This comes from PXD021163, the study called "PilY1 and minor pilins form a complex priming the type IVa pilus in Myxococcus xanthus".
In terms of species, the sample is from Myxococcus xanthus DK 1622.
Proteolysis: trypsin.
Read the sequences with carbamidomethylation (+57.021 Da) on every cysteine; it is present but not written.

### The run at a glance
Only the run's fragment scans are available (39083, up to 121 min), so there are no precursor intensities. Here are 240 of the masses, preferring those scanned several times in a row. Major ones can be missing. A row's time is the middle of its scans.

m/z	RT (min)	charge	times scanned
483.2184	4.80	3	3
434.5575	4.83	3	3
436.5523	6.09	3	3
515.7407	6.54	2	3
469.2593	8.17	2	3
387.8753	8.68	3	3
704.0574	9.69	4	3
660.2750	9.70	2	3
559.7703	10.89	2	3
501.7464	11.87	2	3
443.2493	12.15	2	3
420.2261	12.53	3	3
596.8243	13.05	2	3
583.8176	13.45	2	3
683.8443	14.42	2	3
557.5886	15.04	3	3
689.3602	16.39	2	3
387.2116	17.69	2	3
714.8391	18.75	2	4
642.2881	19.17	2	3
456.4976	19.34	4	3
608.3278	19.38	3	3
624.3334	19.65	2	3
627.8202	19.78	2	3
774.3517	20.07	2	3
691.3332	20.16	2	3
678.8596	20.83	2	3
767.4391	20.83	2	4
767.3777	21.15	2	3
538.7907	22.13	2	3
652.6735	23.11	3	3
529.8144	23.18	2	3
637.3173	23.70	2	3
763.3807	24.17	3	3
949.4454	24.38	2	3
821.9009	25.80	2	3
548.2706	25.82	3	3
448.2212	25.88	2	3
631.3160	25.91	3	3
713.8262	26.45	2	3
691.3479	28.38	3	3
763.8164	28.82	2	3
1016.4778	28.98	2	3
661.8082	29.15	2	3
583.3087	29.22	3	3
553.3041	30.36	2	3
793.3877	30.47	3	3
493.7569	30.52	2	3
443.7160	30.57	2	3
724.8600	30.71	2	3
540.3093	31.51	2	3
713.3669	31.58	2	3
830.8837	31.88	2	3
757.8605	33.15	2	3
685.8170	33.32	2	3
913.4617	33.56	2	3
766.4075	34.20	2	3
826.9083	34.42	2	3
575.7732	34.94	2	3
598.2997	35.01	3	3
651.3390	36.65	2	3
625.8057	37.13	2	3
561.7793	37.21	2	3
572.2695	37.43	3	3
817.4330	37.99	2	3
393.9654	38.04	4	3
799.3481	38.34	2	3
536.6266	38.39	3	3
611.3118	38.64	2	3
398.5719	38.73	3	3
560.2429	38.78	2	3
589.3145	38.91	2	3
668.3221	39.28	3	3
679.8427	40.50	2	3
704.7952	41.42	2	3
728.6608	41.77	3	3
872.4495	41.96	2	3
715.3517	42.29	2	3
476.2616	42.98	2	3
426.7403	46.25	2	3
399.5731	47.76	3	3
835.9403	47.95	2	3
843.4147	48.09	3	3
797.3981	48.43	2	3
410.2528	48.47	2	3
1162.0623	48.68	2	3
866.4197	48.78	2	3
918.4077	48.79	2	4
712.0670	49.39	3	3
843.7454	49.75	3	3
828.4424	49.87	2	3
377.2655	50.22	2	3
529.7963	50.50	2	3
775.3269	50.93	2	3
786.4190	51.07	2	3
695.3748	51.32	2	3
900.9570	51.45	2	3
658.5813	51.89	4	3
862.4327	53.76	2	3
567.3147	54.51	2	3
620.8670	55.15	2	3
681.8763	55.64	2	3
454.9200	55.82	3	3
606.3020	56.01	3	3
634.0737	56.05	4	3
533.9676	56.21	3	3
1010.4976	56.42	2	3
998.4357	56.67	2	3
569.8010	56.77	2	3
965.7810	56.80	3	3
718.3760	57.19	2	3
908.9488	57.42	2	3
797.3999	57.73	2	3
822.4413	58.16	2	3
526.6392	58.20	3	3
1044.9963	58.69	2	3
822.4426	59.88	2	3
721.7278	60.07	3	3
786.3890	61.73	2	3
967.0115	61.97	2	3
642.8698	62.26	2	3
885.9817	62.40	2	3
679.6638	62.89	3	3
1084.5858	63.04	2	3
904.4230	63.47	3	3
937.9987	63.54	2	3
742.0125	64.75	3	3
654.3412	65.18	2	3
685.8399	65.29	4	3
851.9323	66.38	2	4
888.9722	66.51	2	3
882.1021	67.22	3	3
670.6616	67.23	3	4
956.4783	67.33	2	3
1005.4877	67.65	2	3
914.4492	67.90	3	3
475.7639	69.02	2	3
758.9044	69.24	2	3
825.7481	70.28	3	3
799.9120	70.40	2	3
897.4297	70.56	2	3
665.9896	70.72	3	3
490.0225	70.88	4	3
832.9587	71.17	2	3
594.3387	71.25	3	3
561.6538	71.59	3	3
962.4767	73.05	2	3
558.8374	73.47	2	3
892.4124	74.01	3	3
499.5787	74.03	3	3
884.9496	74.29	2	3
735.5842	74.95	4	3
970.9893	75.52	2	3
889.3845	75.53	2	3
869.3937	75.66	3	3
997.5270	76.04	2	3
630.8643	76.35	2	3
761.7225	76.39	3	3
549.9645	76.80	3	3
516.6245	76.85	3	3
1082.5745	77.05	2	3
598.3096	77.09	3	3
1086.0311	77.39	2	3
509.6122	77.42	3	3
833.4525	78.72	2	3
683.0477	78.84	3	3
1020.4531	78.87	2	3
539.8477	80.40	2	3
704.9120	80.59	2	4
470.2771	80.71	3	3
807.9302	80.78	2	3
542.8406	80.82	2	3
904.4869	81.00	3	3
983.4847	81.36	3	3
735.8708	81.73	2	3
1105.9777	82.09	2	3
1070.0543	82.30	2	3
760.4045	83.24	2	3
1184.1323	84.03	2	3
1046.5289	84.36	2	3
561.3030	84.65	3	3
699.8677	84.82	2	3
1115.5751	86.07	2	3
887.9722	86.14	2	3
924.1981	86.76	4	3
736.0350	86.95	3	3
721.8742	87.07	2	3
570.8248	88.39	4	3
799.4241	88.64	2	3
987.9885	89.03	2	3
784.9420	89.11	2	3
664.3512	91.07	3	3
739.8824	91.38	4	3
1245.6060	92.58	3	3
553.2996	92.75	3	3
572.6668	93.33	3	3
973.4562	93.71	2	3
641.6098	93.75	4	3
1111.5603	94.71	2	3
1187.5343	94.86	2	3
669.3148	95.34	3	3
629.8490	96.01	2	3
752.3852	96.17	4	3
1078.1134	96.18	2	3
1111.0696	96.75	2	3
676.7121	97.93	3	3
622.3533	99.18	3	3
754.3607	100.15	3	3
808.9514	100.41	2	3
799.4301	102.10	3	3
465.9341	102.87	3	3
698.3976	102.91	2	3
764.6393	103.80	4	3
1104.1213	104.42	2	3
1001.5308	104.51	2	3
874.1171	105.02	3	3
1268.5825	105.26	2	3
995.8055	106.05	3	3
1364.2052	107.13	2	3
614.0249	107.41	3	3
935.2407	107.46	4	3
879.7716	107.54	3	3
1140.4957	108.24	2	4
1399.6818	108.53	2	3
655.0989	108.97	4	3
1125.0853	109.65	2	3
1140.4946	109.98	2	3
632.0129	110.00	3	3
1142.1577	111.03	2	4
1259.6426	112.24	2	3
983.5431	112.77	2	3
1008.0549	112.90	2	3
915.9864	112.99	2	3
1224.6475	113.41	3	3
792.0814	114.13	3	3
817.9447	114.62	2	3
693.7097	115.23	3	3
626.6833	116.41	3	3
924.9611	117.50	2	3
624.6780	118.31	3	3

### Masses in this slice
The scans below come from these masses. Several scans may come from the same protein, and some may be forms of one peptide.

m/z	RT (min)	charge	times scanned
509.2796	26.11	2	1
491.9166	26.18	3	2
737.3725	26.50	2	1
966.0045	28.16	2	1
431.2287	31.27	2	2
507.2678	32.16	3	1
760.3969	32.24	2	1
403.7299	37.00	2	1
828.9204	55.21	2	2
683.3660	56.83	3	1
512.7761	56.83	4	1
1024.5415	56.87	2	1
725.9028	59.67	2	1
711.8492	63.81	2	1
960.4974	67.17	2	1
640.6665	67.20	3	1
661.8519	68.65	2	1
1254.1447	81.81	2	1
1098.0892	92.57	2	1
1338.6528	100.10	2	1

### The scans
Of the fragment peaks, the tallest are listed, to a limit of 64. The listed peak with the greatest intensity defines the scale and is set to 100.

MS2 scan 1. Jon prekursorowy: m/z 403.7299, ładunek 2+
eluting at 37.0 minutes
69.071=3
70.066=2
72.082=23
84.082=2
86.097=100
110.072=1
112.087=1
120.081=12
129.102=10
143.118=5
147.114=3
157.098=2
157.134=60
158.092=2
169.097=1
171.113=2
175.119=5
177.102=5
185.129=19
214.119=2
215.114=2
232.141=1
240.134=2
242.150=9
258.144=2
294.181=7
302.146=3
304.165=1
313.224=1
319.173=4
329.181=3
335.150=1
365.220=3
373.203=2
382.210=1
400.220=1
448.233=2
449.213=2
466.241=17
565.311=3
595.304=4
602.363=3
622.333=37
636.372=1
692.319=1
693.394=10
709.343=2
Proposed peptide: ALGVFSGR (prob. 99%)
Source protein: Acetyl-coenzyme A carboxylase carboxyl transferase subunit alpha (accA, Q1D555)
Labelled peaks: {"72.08": "V immonium", "86.10": "L/I immonium", "112.09": "R-NH3 immonium", "120.08": "F immonium", "129.10": "int(GV-CO)", "143.12": "int(LG-CO)", "157.10": "int(GV)", "157.13": "a2", "158.09": "y1-NH3", "171.11": "int(LG)", "175.12": "y1", "185.13": "b2", "215.11": "y2-NH3", "232.14": "y2", "242.15": "b3", "302.15": "y3-NH3", "304.17": "int(GVF)", "319.17": "y3", "448.23": "y4-H2O", "449.21": "y4-NH3", "466.24": "y4", "565.31": "y5", "622.33": "y6"}

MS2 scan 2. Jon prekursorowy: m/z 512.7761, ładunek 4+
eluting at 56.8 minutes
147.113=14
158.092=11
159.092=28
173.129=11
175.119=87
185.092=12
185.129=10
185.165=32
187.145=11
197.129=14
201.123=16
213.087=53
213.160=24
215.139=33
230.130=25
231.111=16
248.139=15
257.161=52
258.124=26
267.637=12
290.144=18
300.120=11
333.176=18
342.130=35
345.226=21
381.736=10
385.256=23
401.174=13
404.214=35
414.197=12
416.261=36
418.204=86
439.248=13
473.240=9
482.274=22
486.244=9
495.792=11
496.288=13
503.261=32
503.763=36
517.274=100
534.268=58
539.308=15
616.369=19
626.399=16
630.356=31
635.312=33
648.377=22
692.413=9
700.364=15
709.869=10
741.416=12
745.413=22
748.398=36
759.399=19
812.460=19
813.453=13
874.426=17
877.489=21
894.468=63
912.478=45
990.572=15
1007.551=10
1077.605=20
Proposed peptide: KHLGQLAELSPDELVQDR (prob. 99%)
Source protein: Acetyl-coenzyme A carboxylase carboxyl transferase subunit alpha (accA, Q1D555)
Labelled peaks: {"158.09": "y1-NH3", "175.12": "y1", "290.14": "y2", "300.12": "int(SPD)", "342.13": "int(PDE)", "401.17": "y3-NH3", "418.20": "y3", "439.25": "b8++", "486.24": "y8++", "495.79": "b9++", "517.27": "y4", "539.31": "b10++", "630.36": "y5", "709.87": "b13++", "759.40": "y6", "874.43": "y7", "877.49": "b8", "990.57": "b9", "1077.61": "b10"}
Probable second peptide in the scan: KKIAWYEVLAGEK [z=3] - y1 147.11, y3 333.18, y4 404.21, y6 616.37, y7 745.41

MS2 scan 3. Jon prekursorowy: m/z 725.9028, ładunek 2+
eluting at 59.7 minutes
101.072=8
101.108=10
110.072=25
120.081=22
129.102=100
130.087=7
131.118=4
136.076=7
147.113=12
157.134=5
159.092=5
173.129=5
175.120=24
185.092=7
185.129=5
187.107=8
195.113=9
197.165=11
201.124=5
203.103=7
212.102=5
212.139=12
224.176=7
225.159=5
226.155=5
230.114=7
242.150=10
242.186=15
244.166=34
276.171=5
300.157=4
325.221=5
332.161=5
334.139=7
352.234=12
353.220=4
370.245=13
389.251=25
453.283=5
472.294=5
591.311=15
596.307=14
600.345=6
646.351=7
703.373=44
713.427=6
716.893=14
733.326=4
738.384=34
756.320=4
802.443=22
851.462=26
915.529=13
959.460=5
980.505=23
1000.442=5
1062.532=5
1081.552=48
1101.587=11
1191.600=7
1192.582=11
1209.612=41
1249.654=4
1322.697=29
Proposed peptide: KLQTEIFSDLTR (prob. 99%)
Source protein: Acetyl-coenzyme A carboxylase carboxyl transferase subunit alpha (accA, Q1D555)
Labelled peaks: {"101.07": "Q immonium", "101.11": "a1", "120.08": "F immonium", "175.12": "y1", "212.10": "int(QT-H2O)", "224.18": "b2-H2O", "225.16": "b2-NH3", "230.11": "int(QT)", "242.15": "int(LQ)", "242.19": "b2", "276.17": "y2", "352.23": "b3-H2O", "353.22": "b3-NH3", "370.25": "b3", "389.25": "y3", "453.28": "b4-H2O", "591.31": "y5", "596.31": "y10-H2O++", "713.43": "b6", "716.89": "precursor-H2O++", "738.38": "y6", "851.46": "y7", "980.51": "y8", "1081.55": "y9", "1191.60": "y10-H2O", "1192.58": "y10-NH3", "1209.61": "y10", "1322.70": "y11"}

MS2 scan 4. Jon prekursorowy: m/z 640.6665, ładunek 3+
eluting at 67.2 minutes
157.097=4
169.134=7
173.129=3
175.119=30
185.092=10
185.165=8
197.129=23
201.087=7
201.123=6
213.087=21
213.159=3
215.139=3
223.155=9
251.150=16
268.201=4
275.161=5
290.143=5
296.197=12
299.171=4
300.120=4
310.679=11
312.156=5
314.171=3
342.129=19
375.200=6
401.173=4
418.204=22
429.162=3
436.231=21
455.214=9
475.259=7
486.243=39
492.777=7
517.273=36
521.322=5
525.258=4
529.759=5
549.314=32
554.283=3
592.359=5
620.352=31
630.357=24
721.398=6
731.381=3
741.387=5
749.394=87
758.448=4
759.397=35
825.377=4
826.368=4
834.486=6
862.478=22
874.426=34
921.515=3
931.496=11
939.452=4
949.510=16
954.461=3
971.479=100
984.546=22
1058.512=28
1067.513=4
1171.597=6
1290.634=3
Compared with scan 2, this peptide measures about 128.10 Da lighter. The peaks in common include scan 2's y1, y2, y3, y4, y5, y6, y7 and y8++. Shifted by that mass, divided by the ion's charge: scan 2's b8 to 749.39 (b7 here), b8++ to 375.20 (b7++ here), b9 to 862.48 (b8 here), b10 to 949.51 (b9 here), b10++ to 475.26 (b9++ here).
Proposed peptide: HLGQLAELSPDELVQDR (prob. 99%)
Source protein: Acetyl-coenzyme A carboxylase carboxyl transferase subunit alpha (accA, Q1D555)
Labelled peaks: {"157.10": "int(SP-CO)", "173.13": "int(LS-CO)", "175.12": "y1", "185.09": "int(SP)", "185.17": "int(LV-CO)", "201.09": "int(AE)", "201.12": "int(LS)", "213.09": "int(PD)", "213.16": "int(LV)", "223.16": "a2", "251.15": "b2", "275.16": "b5++", "290.14": "y2", "299.17": "int(LGQ)", "300.12": "int(SPD)", "310.68": "b6++", "314.17": "int(LAE)", "342.13": "int(PDE)", "375.20": "b7++", "418.20": "y3", "429.16": "int(SPDE)", "436.23": "b4", "455.21": "int(PDEL)", "475.26": "b9++", "486.24": "y8++", "517.27": "y4", "521.32": "a5", "529.76": "y9++", "549.31": "b5", "554.28": "int(PDELV)", "592.36": "a6", "620.35": "b6", "630.36": "y5", "721.40": "a7", "731.38": "b7-H2O", "741.39": "y6-H2O", "749.39": "b7", "759.40": "y6", "834.49": "a8", "862.48": "b8", "874.43": "y7", "921.52": "a9", "931.50": "b9-H2O", "949.51": "b9", "954.46": "y8-NH3", "971.48": "y8", "1058.51": "y9", "1171.60": "y10", "1290.63": "b12"}

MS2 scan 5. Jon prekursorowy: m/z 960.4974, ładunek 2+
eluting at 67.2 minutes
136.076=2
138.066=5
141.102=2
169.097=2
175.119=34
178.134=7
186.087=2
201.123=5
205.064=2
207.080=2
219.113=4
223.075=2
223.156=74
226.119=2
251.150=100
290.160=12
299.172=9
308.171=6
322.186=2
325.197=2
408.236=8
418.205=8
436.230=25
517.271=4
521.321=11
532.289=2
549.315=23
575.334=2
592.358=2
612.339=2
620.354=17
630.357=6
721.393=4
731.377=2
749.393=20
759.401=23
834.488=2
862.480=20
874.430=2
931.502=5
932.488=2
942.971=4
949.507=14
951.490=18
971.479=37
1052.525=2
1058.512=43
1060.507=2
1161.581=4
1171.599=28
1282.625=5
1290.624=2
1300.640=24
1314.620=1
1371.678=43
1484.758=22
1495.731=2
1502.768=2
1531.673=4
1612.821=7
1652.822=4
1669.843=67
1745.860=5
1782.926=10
The same neutral mass as scan 4, at another charge and at about the same time. The peaks in common include scan 4's y3, y4, y5, y6, y7, y8, y9 and y10.
Proposed peptide: HLGQLAELSPDELVQDR (prob. 99%)
Source protein: Acetyl-coenzyme A carboxylase carboxyl transferase subunit alpha (accA, Q1D555)
Labelled peaks: {"175.12": "y1", "186.09": "int(GQ)", "201.12": "int(LS)", "223.16": "a2", "251.15": "b2", "290.16": "b3-H2O", "299.17": "int(LGQ)", "308.17": "b3", "408.24": "a4", "418.21": "y3", "436.23": "b4", "517.27": "y4", "521.32": "a5", "532.29": "b5-NH3", "549.32": "b5", "592.36": "a6", "620.35": "b6", "630.36": "y5", "731.38": "b7-H2O", "749.39": "b7", "759.40": "y6", "834.49": "a8", "862.48": "b8", "874.43": "y7", "931.50": "b9-H2O", "932.49": "b9-NH3", "949.51": "b9", "951.49": "precursor-H2O++", "971.48": "y8", "1058.51": "y9", "1161.58": "b11", "1171.60": "y10", "1282.63": "y11-H2O", "1290.62": "b12", "1300.64": "y11", "1371.68": "y12", "1484.76": "y13", "1612.82": "y14", "1652.82": "y15-NH3", "1669.84": "y15", "1745.86": "b16", "1782.93": "y16"}

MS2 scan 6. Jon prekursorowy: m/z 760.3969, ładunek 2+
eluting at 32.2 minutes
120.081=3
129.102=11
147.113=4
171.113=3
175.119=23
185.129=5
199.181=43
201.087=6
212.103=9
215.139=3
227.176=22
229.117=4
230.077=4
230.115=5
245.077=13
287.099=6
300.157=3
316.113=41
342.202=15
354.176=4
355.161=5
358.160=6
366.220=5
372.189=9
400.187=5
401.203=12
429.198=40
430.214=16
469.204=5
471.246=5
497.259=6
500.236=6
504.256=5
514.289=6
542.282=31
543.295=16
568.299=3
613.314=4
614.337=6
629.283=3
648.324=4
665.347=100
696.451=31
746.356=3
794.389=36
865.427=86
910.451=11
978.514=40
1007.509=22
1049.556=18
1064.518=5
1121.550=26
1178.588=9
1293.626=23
Proposed peptide: IIDEAIAEPAGGAHR (prob. 99%)
Source protein: Acetyl-coenzyme A carboxylase carboxyl transferase subunit alpha (accA, Q1D555)
Labelled peaks: {"175.12": "y1", "185.13": "int(AI)", "199.18": "a2", "201.09": "int(EA)", "227.18": "b2", "229.12": "int(ID)", "245.08": "int(DE)", "316.11": "int(DEA)", "342.20": "b3", "354.18": "int(PAGGA)", "355.16": "int(EPAG)", "358.16": "int(IDE)", "429.20": "int(IDEA)", "471.25": "b4", "497.26": "y5", "514.29": "a5", "542.28": "b5", "568.30": "y6", "648.32": "y7-NH3", "665.35": "y7", "794.39": "y8", "865.43": "y9", "978.51": "y10", "1049.56": "y11", "1178.59": "y12", "1293.63": "y13"}
Probable second peptide in the scan: NDGLGGPPTTEATYK [z=2] - y1 147.11, b2 230.08, b3 287.10, y8 910.45, y9 1007.51, y11 1121.55

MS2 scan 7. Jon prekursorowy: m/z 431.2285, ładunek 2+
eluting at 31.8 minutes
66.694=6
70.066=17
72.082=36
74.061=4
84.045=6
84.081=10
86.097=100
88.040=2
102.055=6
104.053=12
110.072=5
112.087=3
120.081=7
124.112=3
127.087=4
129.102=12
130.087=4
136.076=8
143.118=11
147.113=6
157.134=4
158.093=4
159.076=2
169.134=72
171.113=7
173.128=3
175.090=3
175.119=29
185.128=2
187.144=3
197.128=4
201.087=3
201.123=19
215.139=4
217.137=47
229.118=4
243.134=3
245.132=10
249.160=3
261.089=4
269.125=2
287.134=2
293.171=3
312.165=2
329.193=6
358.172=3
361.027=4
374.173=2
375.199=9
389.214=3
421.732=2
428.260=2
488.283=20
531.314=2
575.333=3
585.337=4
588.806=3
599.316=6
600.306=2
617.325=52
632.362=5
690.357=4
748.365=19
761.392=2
Proposed peptide: LMELAER (prob. 99%)
Source protein: Acetyl-coenzyme A carboxylase carboxyl transferase subunit alpha (accA, Q1D555)
Labelled peaks: {"84.05": "E-H2O immonium", "86.10": "L/I immonium", "102.06": "E immonium", "104.05": "M immonium", "112.09": "R-NH3 immonium", "157.13": "int(LA-CO)", "158.09": "y1-NH3", "175.12": "y1", "185.13": "int(LA)", "201.09": "int(AE)", "215.14": "int(EL-CO)", "217.14": "a2", "243.13": "int(EL)", "245.13": "b2", "261.09": "int(ME)", "287.13": "y2-NH3", "358.17": "y3-NH3", "374.17": "b3", "375.20": "y3", "488.28": "y4", "599.32": "y5-H2O", "617.33": "y5", "748.37": "y6"}

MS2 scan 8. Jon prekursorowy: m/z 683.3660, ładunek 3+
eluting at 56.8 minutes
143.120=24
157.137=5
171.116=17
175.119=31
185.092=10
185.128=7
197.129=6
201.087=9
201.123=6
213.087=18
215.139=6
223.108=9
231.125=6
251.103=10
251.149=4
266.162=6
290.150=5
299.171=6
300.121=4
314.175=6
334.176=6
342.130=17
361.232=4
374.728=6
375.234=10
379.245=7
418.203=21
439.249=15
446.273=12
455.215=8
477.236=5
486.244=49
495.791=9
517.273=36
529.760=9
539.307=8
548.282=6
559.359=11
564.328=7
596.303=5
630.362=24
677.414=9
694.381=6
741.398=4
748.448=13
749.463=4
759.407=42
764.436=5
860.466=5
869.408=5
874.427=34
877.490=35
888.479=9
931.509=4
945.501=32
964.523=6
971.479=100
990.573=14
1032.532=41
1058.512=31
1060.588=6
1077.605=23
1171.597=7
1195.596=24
The same neutral mass as scan 2, in a different charge state and at about the same time. The peaks in common include that scan's b10++, y1, y3, y4, y5, y6, y7 and y8++.
Proposed peptide: KHLGQLAELSPDELVQDR (prob. 99%)
Source protein: Acetyl-coenzyme A carboxylase carboxyl transferase subunit alpha (accA, Q1D555)
Labelled peaks: {"175.12": "y1", "185.09": "int(SP)", "185.13": "int(LA)", "201.09": "int(AE)", "201.12": "int(LS)", "213.09": "int(PD)", "251.15": "int(HL)", "266.16": "b2", "299.17": "int(LGQ)", "300.12": "int(SPD)", "342.13": "int(PDE)", "361.23": "b3-H2O", "374.73": "b7++", "379.25": "b3", "418.20": "y3", "439.25": "b8++", "455.22": "int(PDEL)", "477.24": "y8-H2O++", "486.24": "y8++", "495.79": "b9++", "517.27": "y4", "529.76": "y9++", "539.31": "b10++", "564.33": "b5", "630.36": "y5", "677.41": "b6", "748.45": "b7", "759.41": "y6", "860.47": "b8-NH3", "874.43": "y7", "877.49": "b8", "971.48": "y8", "990.57": "b9", "1058.51": "y9", "1060.59": "b10-NH3", "1077.61": "b10", "1171.60": "y10"}

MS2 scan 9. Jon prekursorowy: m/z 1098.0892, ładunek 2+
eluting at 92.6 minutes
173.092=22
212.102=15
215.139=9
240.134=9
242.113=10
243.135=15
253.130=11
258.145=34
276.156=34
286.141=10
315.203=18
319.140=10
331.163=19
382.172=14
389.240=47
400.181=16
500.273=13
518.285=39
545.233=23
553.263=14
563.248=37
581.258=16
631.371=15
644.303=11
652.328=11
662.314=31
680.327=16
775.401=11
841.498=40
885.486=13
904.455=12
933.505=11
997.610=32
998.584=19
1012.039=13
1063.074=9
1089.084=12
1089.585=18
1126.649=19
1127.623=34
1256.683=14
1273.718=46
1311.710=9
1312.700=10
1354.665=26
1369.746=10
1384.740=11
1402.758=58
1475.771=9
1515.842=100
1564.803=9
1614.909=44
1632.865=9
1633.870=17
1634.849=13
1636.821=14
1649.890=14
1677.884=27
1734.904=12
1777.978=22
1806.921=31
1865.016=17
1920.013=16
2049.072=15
Proposed peptide: ATGTSYVLEFERPLIELEK (prob. 99%)
Source protein: Acetyl-coenzyme A carboxylase carboxyl transferase subunit alpha (accA, Q1D555)
Labelled peaks: {"173.09": "b2", "212.10": "b3-H2O", "215.14": "int(LE-CO)", "243.14": "int(LE)", "258.15": "y2-H2O", "276.16": "y2", "331.16": "b4", "389.24": "y3", "400.18": "b5-H2O", "500.27": "y4-H2O", "518.29": "y4", "553.26": "a6", "563.25": "b6-H2O", "581.26": "b6", "631.37": "y5", "652.33": "a7", "662.31": "b7-H2O", "680.33": "b7", "775.40": "b8-H2O", "841.50": "y7", "904.46": "b9-H2O", "997.61": "y8", "1012.04": "y17++", "1089.08": "precursor-H2O++", "1089.59": "precursor-NH3++", "1126.65": "y9", "1256.68": "y10-NH3", "1273.72": "y10", "1354.67": "b12", "1384.74": "y11-H2O", "1402.76": "y11", "1515.84": "y12", "1564.80": "b14", "1614.91": "y13", "1649.89": "a15", "1677.88": "b15", "1777.98": "y14", "1806.92": "b16", "1865.02": "y15", "1920.01": "b17", "2049.07": "b18"}

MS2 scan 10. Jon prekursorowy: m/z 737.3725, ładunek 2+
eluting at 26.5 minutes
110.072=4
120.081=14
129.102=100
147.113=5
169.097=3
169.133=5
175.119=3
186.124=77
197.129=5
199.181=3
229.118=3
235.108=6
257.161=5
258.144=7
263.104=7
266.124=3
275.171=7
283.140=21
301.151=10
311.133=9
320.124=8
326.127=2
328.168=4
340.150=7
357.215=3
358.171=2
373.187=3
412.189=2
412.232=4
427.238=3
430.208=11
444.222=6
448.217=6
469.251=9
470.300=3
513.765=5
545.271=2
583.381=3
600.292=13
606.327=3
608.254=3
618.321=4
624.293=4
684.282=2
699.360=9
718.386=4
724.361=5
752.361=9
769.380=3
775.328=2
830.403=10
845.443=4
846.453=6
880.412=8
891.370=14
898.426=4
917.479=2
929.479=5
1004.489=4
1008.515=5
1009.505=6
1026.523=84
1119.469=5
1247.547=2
Proposed peptide: FDGKPVMVMGHQK (prob. 99%)
Source protein: Acetyl-coenzyme A carboxylase carboxyl transferase subunit alpha (accA, Q1D555)
Labelled peaks: {"110.07": "H immonium", "120.08": "F immonium", "129.10": "y1-H2O", "147.11": "y1", "235.11": "a2", "257.16": "y2-H2O", "258.14": "y2-NH3", "263.10": "b2", "275.17": "y2", "301.15": "int(DGK)", "320.12": "b3", "326.13": "int(MGH)", "328.17": "int(PVM)", "412.23": "y3", "427.24": "int(PVMV)", "430.21": "b4-H2O", "448.22": "b4", "469.25": "y4", "513.77": "y9++", "545.27": "b5", "600.29": "y5", "606.33": "y11++", "699.36": "y6", "830.40": "y7", "929.48": "y8", "1009.51": "y9-NH3", "1026.52": "y9"}

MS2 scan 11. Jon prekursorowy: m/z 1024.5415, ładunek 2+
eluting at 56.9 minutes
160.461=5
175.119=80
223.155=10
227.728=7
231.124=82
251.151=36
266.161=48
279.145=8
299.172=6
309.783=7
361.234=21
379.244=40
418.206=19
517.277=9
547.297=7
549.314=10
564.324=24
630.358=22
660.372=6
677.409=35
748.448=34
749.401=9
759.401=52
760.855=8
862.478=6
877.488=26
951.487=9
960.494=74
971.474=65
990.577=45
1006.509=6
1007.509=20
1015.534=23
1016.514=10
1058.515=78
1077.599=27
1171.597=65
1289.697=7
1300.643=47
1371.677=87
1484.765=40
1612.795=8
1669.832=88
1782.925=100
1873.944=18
The same neutral mass as scan 2, at another charge and at about the same time. Shared peaks include scan 2's b8, b9, b10, y1, y3, y4, y5 and y6.
Proposed peptide: KHLGQLAELSPDELVQDR (prob. 99%)
Source protein: Acetyl-coenzyme A carboxylase carboxyl transferase subunit alpha (accA, Q1D555)
Labelled peaks: {"175.12": "y1", "223.16": "int(HL-CO)", "251.15": "int(HL)", "266.16": "b2", "299.17": "int(LGQ)", "361.23": "b3-H2O", "379.24": "b3", "418.21": "y3", "517.28": "y4", "547.30": "b5-NH3", "564.32": "b5", "630.36": "y5", "677.41": "b6", "748.45": "b7", "759.40": "y6", "877.49": "b8", "951.49": "y17-H2O++", "960.49": "y17++", "971.47": "y8", "990.58": "b9", "1015.53": "precursor-H2O++", "1058.52": "y9", "1077.60": "b10", "1171.60": "y10", "1289.70": "b12", "1300.64": "y11", "1371.68": "y12", "1484.77": "y13", "1669.83": "y15", "1782.93": "y16", "1873.94": "b17"}

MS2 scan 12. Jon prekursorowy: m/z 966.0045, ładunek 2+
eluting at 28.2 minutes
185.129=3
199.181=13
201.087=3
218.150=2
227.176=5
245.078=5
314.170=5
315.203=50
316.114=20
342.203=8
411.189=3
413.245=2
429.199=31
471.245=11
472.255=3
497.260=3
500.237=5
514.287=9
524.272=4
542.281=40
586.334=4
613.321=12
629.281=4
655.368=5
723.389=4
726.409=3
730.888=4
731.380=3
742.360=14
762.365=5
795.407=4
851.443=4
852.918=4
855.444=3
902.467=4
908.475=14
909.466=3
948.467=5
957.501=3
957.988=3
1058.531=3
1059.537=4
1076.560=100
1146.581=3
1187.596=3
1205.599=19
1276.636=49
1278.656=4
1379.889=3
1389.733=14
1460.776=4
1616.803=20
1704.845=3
Against scan 6, this peptide measures about 411.22 Da heavier. Recurring here: scan 6's b2, b3, b4 and b5. Moved by the same mass: that scan's y1 to 586.33 (y5 here), y5 to 908.48 (y9 here), y7 to 1076.56 (y11 here), y8 to 1205.60 (y12 here), y9 to 1276.64 (y13 here).
Proposed peptide: IIDEAIAEPAGGAHRDPAK (prob. 99%)
Source protein: Acetyl-coenzyme A carboxylase carboxyl transferase subunit alpha (accA, Q1D555)
Labelled peaks: {"185.13": "int(AI)", "199.18": "a2", "201.09": "int(EA)", "218.15": "y2", "227.18": "b2", "245.08": "int(DE)", "314.17": "int(EAI)", "315.20": "y3", "316.11": "int(DEA)", "342.20": "b3", "429.20": "int(IDEA)", "471.25": "b4", "514.29": "a5", "524.27": "b5-H2O", "542.28": "b5", "586.33": "y5", "655.37": "b6", "723.39": "y6", "726.41": "b7", "730.89": "y15++", "795.41": "y16++", "851.44": "y8", "852.92": "y17++", "855.44": "b8", "908.48": "y9", "909.47": "y18++", "957.50": "precursor-NH3++", "1059.54": "y11-NH3", "1076.56": "y11", "1187.60": "y12-H2O", "1205.60": "y12", "1276.64": "y13", "1389.73": "y14", "1460.78": "y15", "1616.80": "b16", "1704.85": "y17"}

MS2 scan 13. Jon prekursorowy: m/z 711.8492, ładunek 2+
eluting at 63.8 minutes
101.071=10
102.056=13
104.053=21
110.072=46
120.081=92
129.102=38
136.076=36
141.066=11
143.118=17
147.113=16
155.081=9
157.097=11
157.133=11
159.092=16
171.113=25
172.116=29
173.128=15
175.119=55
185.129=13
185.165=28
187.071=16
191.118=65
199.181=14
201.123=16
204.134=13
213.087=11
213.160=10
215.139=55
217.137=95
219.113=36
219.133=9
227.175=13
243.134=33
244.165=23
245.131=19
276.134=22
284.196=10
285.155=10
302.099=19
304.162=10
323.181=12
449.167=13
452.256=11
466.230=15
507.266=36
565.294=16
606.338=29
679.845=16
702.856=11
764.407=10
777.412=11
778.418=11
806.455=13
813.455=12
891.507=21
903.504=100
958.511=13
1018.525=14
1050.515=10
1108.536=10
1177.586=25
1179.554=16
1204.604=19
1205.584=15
Proposed peptide: AFGEDPSIVGGFAR (prob. 90%)
Source protein: Acetyl-coenzyme A carboxylase carboxyl transferase subunit alpha (accA, Q1D555)
Labelled peaks: {"102.06": "E immonium", "120.08": "F immonium", "175.12": "y1", "191.12": "a2", "219.11": "b2", "276.13": "b3", "302.10": "int(GED)", "449.17": "int(FGED)", "452.26": "y9++", "507.27": "y5", "606.34": "y6", "702.86": "precursor-H2O++", "806.46": "y8", "903.50": "y9", "1018.53": "y10", "1204.60": "y12"}

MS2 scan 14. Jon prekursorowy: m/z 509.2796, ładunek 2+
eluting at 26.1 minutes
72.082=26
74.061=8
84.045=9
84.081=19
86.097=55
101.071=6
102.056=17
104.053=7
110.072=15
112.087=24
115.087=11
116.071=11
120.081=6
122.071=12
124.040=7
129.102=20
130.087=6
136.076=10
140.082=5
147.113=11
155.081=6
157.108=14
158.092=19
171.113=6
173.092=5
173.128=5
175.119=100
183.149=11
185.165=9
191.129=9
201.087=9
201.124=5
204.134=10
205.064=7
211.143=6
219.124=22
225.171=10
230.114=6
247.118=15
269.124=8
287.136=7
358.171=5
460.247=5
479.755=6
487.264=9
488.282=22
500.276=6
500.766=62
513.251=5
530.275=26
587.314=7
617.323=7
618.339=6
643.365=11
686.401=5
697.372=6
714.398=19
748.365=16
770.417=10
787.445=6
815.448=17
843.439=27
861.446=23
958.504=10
Against scan 7, this peptide measures about 156.10 Da heavier. Recurring here: scan 7's y1, y4, y5 and y6. Moved by the same mass: scan 7's b3 to 530.28 (b4 here).
Proposed peptide: RLMELAER (prob. 99%)
Source protein: Acetyl-coenzyme A carboxylase carboxyl transferase subunit alpha (accA, Q1D555)
Labelled peaks: {"84.05": "E-H2O immonium", "86.10": "L/I immonium", "102.06": "E immonium", "104.05": "M immonium", "112.09": "R-NH3 immonium", "157.11": "y1-H2O", "158.09": "y1-NH3", "173.09": "int(AE-CO)", "175.12": "y1", "201.09": "int(AE)", "287.14": "y2-NH3", "358.17": "y3-NH3", "488.28": "y4", "500.28": "precursor-H2O++", "500.77": "precursor-NH3++", "513.25": "b4-NH3", "530.28": "b4", "617.32": "y5", "643.37": "b5", "686.40": "a6", "697.37": "b6-NH3", "714.40": "b6", "748.37": "y6", "815.45": "a7", "843.44": "b7", "861.45": "y7"}

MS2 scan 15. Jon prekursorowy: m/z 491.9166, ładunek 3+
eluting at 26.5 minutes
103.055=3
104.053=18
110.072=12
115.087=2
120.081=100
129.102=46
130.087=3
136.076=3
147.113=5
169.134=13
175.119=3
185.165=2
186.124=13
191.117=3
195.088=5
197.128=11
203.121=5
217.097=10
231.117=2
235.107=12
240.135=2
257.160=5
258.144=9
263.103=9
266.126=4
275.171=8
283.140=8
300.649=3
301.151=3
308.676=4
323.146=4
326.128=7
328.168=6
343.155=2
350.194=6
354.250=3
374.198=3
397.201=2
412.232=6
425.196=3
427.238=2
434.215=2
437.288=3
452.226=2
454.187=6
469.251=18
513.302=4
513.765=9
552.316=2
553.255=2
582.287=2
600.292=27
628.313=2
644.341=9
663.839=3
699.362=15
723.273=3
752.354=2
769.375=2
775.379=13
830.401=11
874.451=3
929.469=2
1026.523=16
The same neutral mass as scan 10, in a different charge state and at about the same time. The peaks in common include scan 10's y3, y4, y5, y6, y7, y8, y9 and y9++.
Proposed peptide: FDGKPVMVMGHQK (prob. 99%)
Source protein: Acetyl-coenzyme A carboxylase carboxyl transferase subunit alpha (accA, Q1D555)
Labelled peaks: {"104.05": "M immonium", "110.07": "H immonium", "120.08": "F immonium", "129.10": "y1-H2O", "130.09": "y1-NH3", "147.11": "y1", "169.13": "int(PV-CO)", "186.12": "int(GK)", "195.09": "int(GH)", "197.13": "int(PV)", "203.12": "int(VM-CO)", "231.12": "int(VM)", "235.11": "a2", "257.16": "y2-H2O", "258.14": "y2-NH3", "263.10": "b2", "266.13": "int(HQ)", "275.17": "y2", "300.65": "y5++", "301.15": "int(DGK)", "323.15": "int(GHQ)", "326.13": "int(MGH)", "328.17": "int(PVM)", "412.23": "y3", "425.20": "int(VMGH)", "427.24": "int(PVMV)", "452.23": "y4-NH3", "454.19": "int(MGHQ)", "469.25": "y4", "513.77": "y9++", "600.29": "y5", "644.34": "b6", "663.84": "y12++", "699.36": "y6", "775.38": "b7", "830.40": "y7", "874.45": "b8", "929.47": "y8", "1026.52": "y9"}

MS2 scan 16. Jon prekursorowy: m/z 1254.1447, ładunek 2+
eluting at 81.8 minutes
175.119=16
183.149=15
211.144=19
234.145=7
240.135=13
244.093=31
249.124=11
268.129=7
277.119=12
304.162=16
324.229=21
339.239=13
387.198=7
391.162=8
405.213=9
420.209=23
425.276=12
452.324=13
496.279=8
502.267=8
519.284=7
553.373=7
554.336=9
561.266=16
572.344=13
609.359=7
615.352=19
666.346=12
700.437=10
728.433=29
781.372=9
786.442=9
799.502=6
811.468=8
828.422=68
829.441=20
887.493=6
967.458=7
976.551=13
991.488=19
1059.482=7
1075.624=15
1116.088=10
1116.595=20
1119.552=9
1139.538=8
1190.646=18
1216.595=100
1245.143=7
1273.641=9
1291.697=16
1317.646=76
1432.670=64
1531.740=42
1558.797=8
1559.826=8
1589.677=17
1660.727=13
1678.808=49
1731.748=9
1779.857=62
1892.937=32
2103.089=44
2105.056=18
Proposed peptide: FEKPILTFVDTPGAYPGIGAEER (prob. 99%)
Source protein: Acetyl-coenzyme A carboxylase carboxyl transferase subunit alpha (accA, Q1D555)
Labelled peaks: {"175.12": "y1", "183.15": "int(PI-CO)", "211.14": "int(PI)", "249.12": "a2", "277.12": "b2", "304.16": "y2", "324.23": "int(PIL)", "339.24": "int(KPI)", "405.21": "b3", "425.28": "int(PILT)", "452.32": "int(KPIL)", "502.27": "b4", "561.27": "y5", "572.34": "int(PILTF)", "615.35": "b5", "700.44": "a6", "728.43": "b6", "811.47": "b7-H2O", "828.42": "y8", "976.55": "b8", "991.49": "y9", "1075.62": "b9", "1116.09": "y21++", "1116.60": "y21++ iso1", "1119.55": "y11", "1190.65": "b10", "1216.60": "y12", "1245.14": "precursor-H2O++", "1291.70": "b11", "1317.65": "y13", "1432.67": "y14", "1531.74": "y15", "1678.81": "y16", "1779.86": "y17", "1892.94": "y18", "2103.09": "y20"}
Probable second peptide in the scan: DQFPTSTAAGNYDTAWDFVGESK [z=2] - y2 234.15, b2 244.09, b3 391.16, y4 420.21, y6 666.35, y7 781.37, y8 967.46, y10 1139.54

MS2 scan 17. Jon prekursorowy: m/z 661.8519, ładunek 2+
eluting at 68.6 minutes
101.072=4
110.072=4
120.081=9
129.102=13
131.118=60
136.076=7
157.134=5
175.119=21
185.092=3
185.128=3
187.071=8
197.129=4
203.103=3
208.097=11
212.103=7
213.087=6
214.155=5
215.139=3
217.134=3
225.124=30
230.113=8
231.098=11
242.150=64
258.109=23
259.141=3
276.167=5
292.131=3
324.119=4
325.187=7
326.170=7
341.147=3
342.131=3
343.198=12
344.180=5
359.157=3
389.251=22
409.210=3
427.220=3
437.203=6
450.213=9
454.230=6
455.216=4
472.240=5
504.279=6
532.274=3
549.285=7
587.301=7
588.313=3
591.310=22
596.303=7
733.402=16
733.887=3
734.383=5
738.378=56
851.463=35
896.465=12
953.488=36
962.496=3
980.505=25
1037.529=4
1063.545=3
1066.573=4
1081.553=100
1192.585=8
Against scan 3, the neutral mass is about 128.10 Da lighter. Recurring here: that scan's y1, y2, y3, y5, y6, y7, y8 and y9. Shifted by that mass: that scan's b3 to 242.15 (b2 here).
Proposed peptide: LQTEIFSDLTR (prob. 99%)
Source protein: Acetyl-coenzyme A carboxylase carboxyl transferase subunit alpha (accA, Q1D555)
Labelled peaks: {"101.07": "Q immonium", "120.08": "F immonium", "175.12": "y1", "197.13": "int(LT-H2O)", "203.10": "int(TE-CO)", "212.10": "int(QT-H2O)", "213.09": "int(TE-H2O)", "214.16": "a2", "215.14": "int(LT)", "225.12": "b2-NH3", "230.11": "int(QT)", "231.10": "int(TE)", "242.15": "b2", "259.14": "y2-NH3", "276.17": "y2", "325.19": "b3-H2O", "326.17": "b3-NH3", "341.15": "int(QTE-H2O)", "343.20": "b3", "344.18": "int(TEI)", "359.16": "int(QTE)", "389.25": "y3", "454.23": "b4-H2O", "455.22": "b4-NH3", "472.24": "b4", "504.28": "y4", "532.27": "y9-H2O++", "591.31": "y5", "596.30": "y10-H2O++", "738.38": "y6", "851.46": "y7", "962.50": "y8-H2O", "980.51": "y8", "1063.55": "y9-H2O", "1081.55": "y9", "1192.59": "y10-NH3"}

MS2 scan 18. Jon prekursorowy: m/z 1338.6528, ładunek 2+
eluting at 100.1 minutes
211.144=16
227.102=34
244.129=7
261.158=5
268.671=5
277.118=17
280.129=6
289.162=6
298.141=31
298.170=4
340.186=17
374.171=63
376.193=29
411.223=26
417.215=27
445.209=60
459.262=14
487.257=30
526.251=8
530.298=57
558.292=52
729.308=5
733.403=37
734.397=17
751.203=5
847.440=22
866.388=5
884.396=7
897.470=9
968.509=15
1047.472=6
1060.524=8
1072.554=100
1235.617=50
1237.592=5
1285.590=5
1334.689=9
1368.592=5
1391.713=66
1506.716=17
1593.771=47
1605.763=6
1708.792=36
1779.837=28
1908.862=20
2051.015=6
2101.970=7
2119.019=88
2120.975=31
Proposed peptide: unknown

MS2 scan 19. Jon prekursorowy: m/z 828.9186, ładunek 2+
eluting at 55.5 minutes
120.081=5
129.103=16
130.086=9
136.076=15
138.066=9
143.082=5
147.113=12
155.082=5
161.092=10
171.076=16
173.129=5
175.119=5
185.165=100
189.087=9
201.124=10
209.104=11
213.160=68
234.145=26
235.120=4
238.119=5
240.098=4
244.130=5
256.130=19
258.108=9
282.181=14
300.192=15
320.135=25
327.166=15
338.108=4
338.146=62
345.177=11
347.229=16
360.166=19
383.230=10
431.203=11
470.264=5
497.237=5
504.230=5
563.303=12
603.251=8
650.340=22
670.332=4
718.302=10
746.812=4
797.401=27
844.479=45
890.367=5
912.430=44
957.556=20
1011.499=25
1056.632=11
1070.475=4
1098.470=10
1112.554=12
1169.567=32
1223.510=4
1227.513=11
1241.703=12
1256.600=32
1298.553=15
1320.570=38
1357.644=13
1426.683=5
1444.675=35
Proposed peptide: VLSTSGTVDFSSEISK (prob. 99%)
Source protein: Acetyl-coenzyme A carboxylase carboxyl transferase subunit alpha (accA, Q1D555)
Labelled peaks: {"120.08": "F immonium", "129.10": "y1-H2O", "130.09": "y1-NH3", "147.11": "y1", "161.09": "int(ST-CO)", "171.08": "int(ST-H2O)", "173.13": "int(LS-CO)", "185.17": "a2", "189.09": "int(ST)", "201.12": "int(LS)", "213.16": "b2", "234.15": "y2", "282.18": "b3-H2O", "300.19": "b3", "347.23": "y3", "383.23": "b4-H2O", "470.26": "b5-H2O", "563.30": "y5", "650.34": "y6", "797.40": "y7", "912.43": "y8", "1011.50": "y9", "1112.55": "y10", "1169.57": "y11", "1256.60": "y12", "1357.64": "y13", "1444.68": "y14"}
Probable second peptide in the scan: ATTAAGQVLPGTELTVK [z=2] - b4 345.18, y8 844.48, y9 957.56, y10 1056.63, y12 1241.70

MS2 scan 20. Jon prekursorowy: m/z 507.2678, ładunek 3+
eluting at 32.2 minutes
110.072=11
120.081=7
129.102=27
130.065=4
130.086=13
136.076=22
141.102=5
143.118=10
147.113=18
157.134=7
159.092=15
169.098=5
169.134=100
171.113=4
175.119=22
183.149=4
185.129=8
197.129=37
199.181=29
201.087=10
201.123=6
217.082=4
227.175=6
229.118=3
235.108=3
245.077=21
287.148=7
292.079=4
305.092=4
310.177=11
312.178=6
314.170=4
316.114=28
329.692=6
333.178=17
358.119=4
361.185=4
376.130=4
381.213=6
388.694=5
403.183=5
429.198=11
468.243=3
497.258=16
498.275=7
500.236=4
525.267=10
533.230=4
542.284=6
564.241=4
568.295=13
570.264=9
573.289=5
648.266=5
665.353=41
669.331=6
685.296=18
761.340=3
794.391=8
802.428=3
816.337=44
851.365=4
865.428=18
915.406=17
Same neutral mass as scan 6, at another charge and at about the same time. The peaks in common include that scan's b2, b5, y1, y5, y6, y7, y8 and y9.
Proposed peptide: IIDEAIAEPAGGAHR (prob. 99%)
Source protein: Acetyl-coenzyme A carboxylase carboxyl transferase subunit alpha (accA, Q1D555)
Labelled peaks: {"110.07": "H immonium", "175.12": "y1", "199.18": "a2", "227.18": "b2", "312.18": "y2", "314.17": "int(EAI)", "316.11": "int(DEA)", "333.18": "y7++", "388.69": "y8-H2O++", "429.20": "int(IDEA)", "497.26": "y5", "542.28": "b5", "568.30": "y6", "665.35": "y7", "794.39": "y8", "865.43": "y9"}
Probable second peptide in the scan: RDYETWVEEHR [z=3] - b4 564.24, y4 570.26, y5 669.33, b6 851.37

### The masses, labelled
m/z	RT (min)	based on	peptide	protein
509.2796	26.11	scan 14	RLMELAER	accA
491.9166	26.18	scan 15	FDGKPVMVMGHQK	accA
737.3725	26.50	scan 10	FDGKPVMVMGHQK	accA
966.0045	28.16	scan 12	IIDEAIAEPAGGAHRDPAK	accA
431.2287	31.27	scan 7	LMELAER	accA
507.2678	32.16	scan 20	IIDEAIAEPAGGAHR	accA
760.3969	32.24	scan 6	IIDEAIAEPAGGAHR	accA
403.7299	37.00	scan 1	ALGVFSGR	accA
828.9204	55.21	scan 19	VLSTSGTVDFSSEISK	accA
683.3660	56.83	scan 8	KHLGQLAELSPDELVQDR	accA
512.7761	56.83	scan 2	KHLGQLAELSPDELVQDR	accA
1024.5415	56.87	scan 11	KHLGQLAELSPDELVQDR	accA
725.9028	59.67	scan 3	KLQTEIFSDLTR	accA
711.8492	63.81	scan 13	AFGEDPSIVGGFAR	accA
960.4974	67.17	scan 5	HLGQLAELSPDELVQDR	accA
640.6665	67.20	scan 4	HLGQLAELSPDELVQDR	accA
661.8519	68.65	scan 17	LQTEIFSDLTR	accA
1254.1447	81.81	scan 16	FEKPILTFVDTPGAYPGIGAEER	accA
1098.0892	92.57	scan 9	ATGTSYVLEFERPLIELEK	accA
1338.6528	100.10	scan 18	not assigned	-

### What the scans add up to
- Scans 1, 2, 3, 4, 5, 6, 7, 8, 9, 10, 11, 12, 13, 14, 15, 16, 17, 19 and 20: 14 peptides of Acetyl-coenzyme A carboxylase carboxyl transferase subunit alpha (accA, Q1D555). These scans cover residues 2-20, 27-42, 49-60, 94-120, 145-175, 263-281, 292-309 and 315-322 of its 322 residues.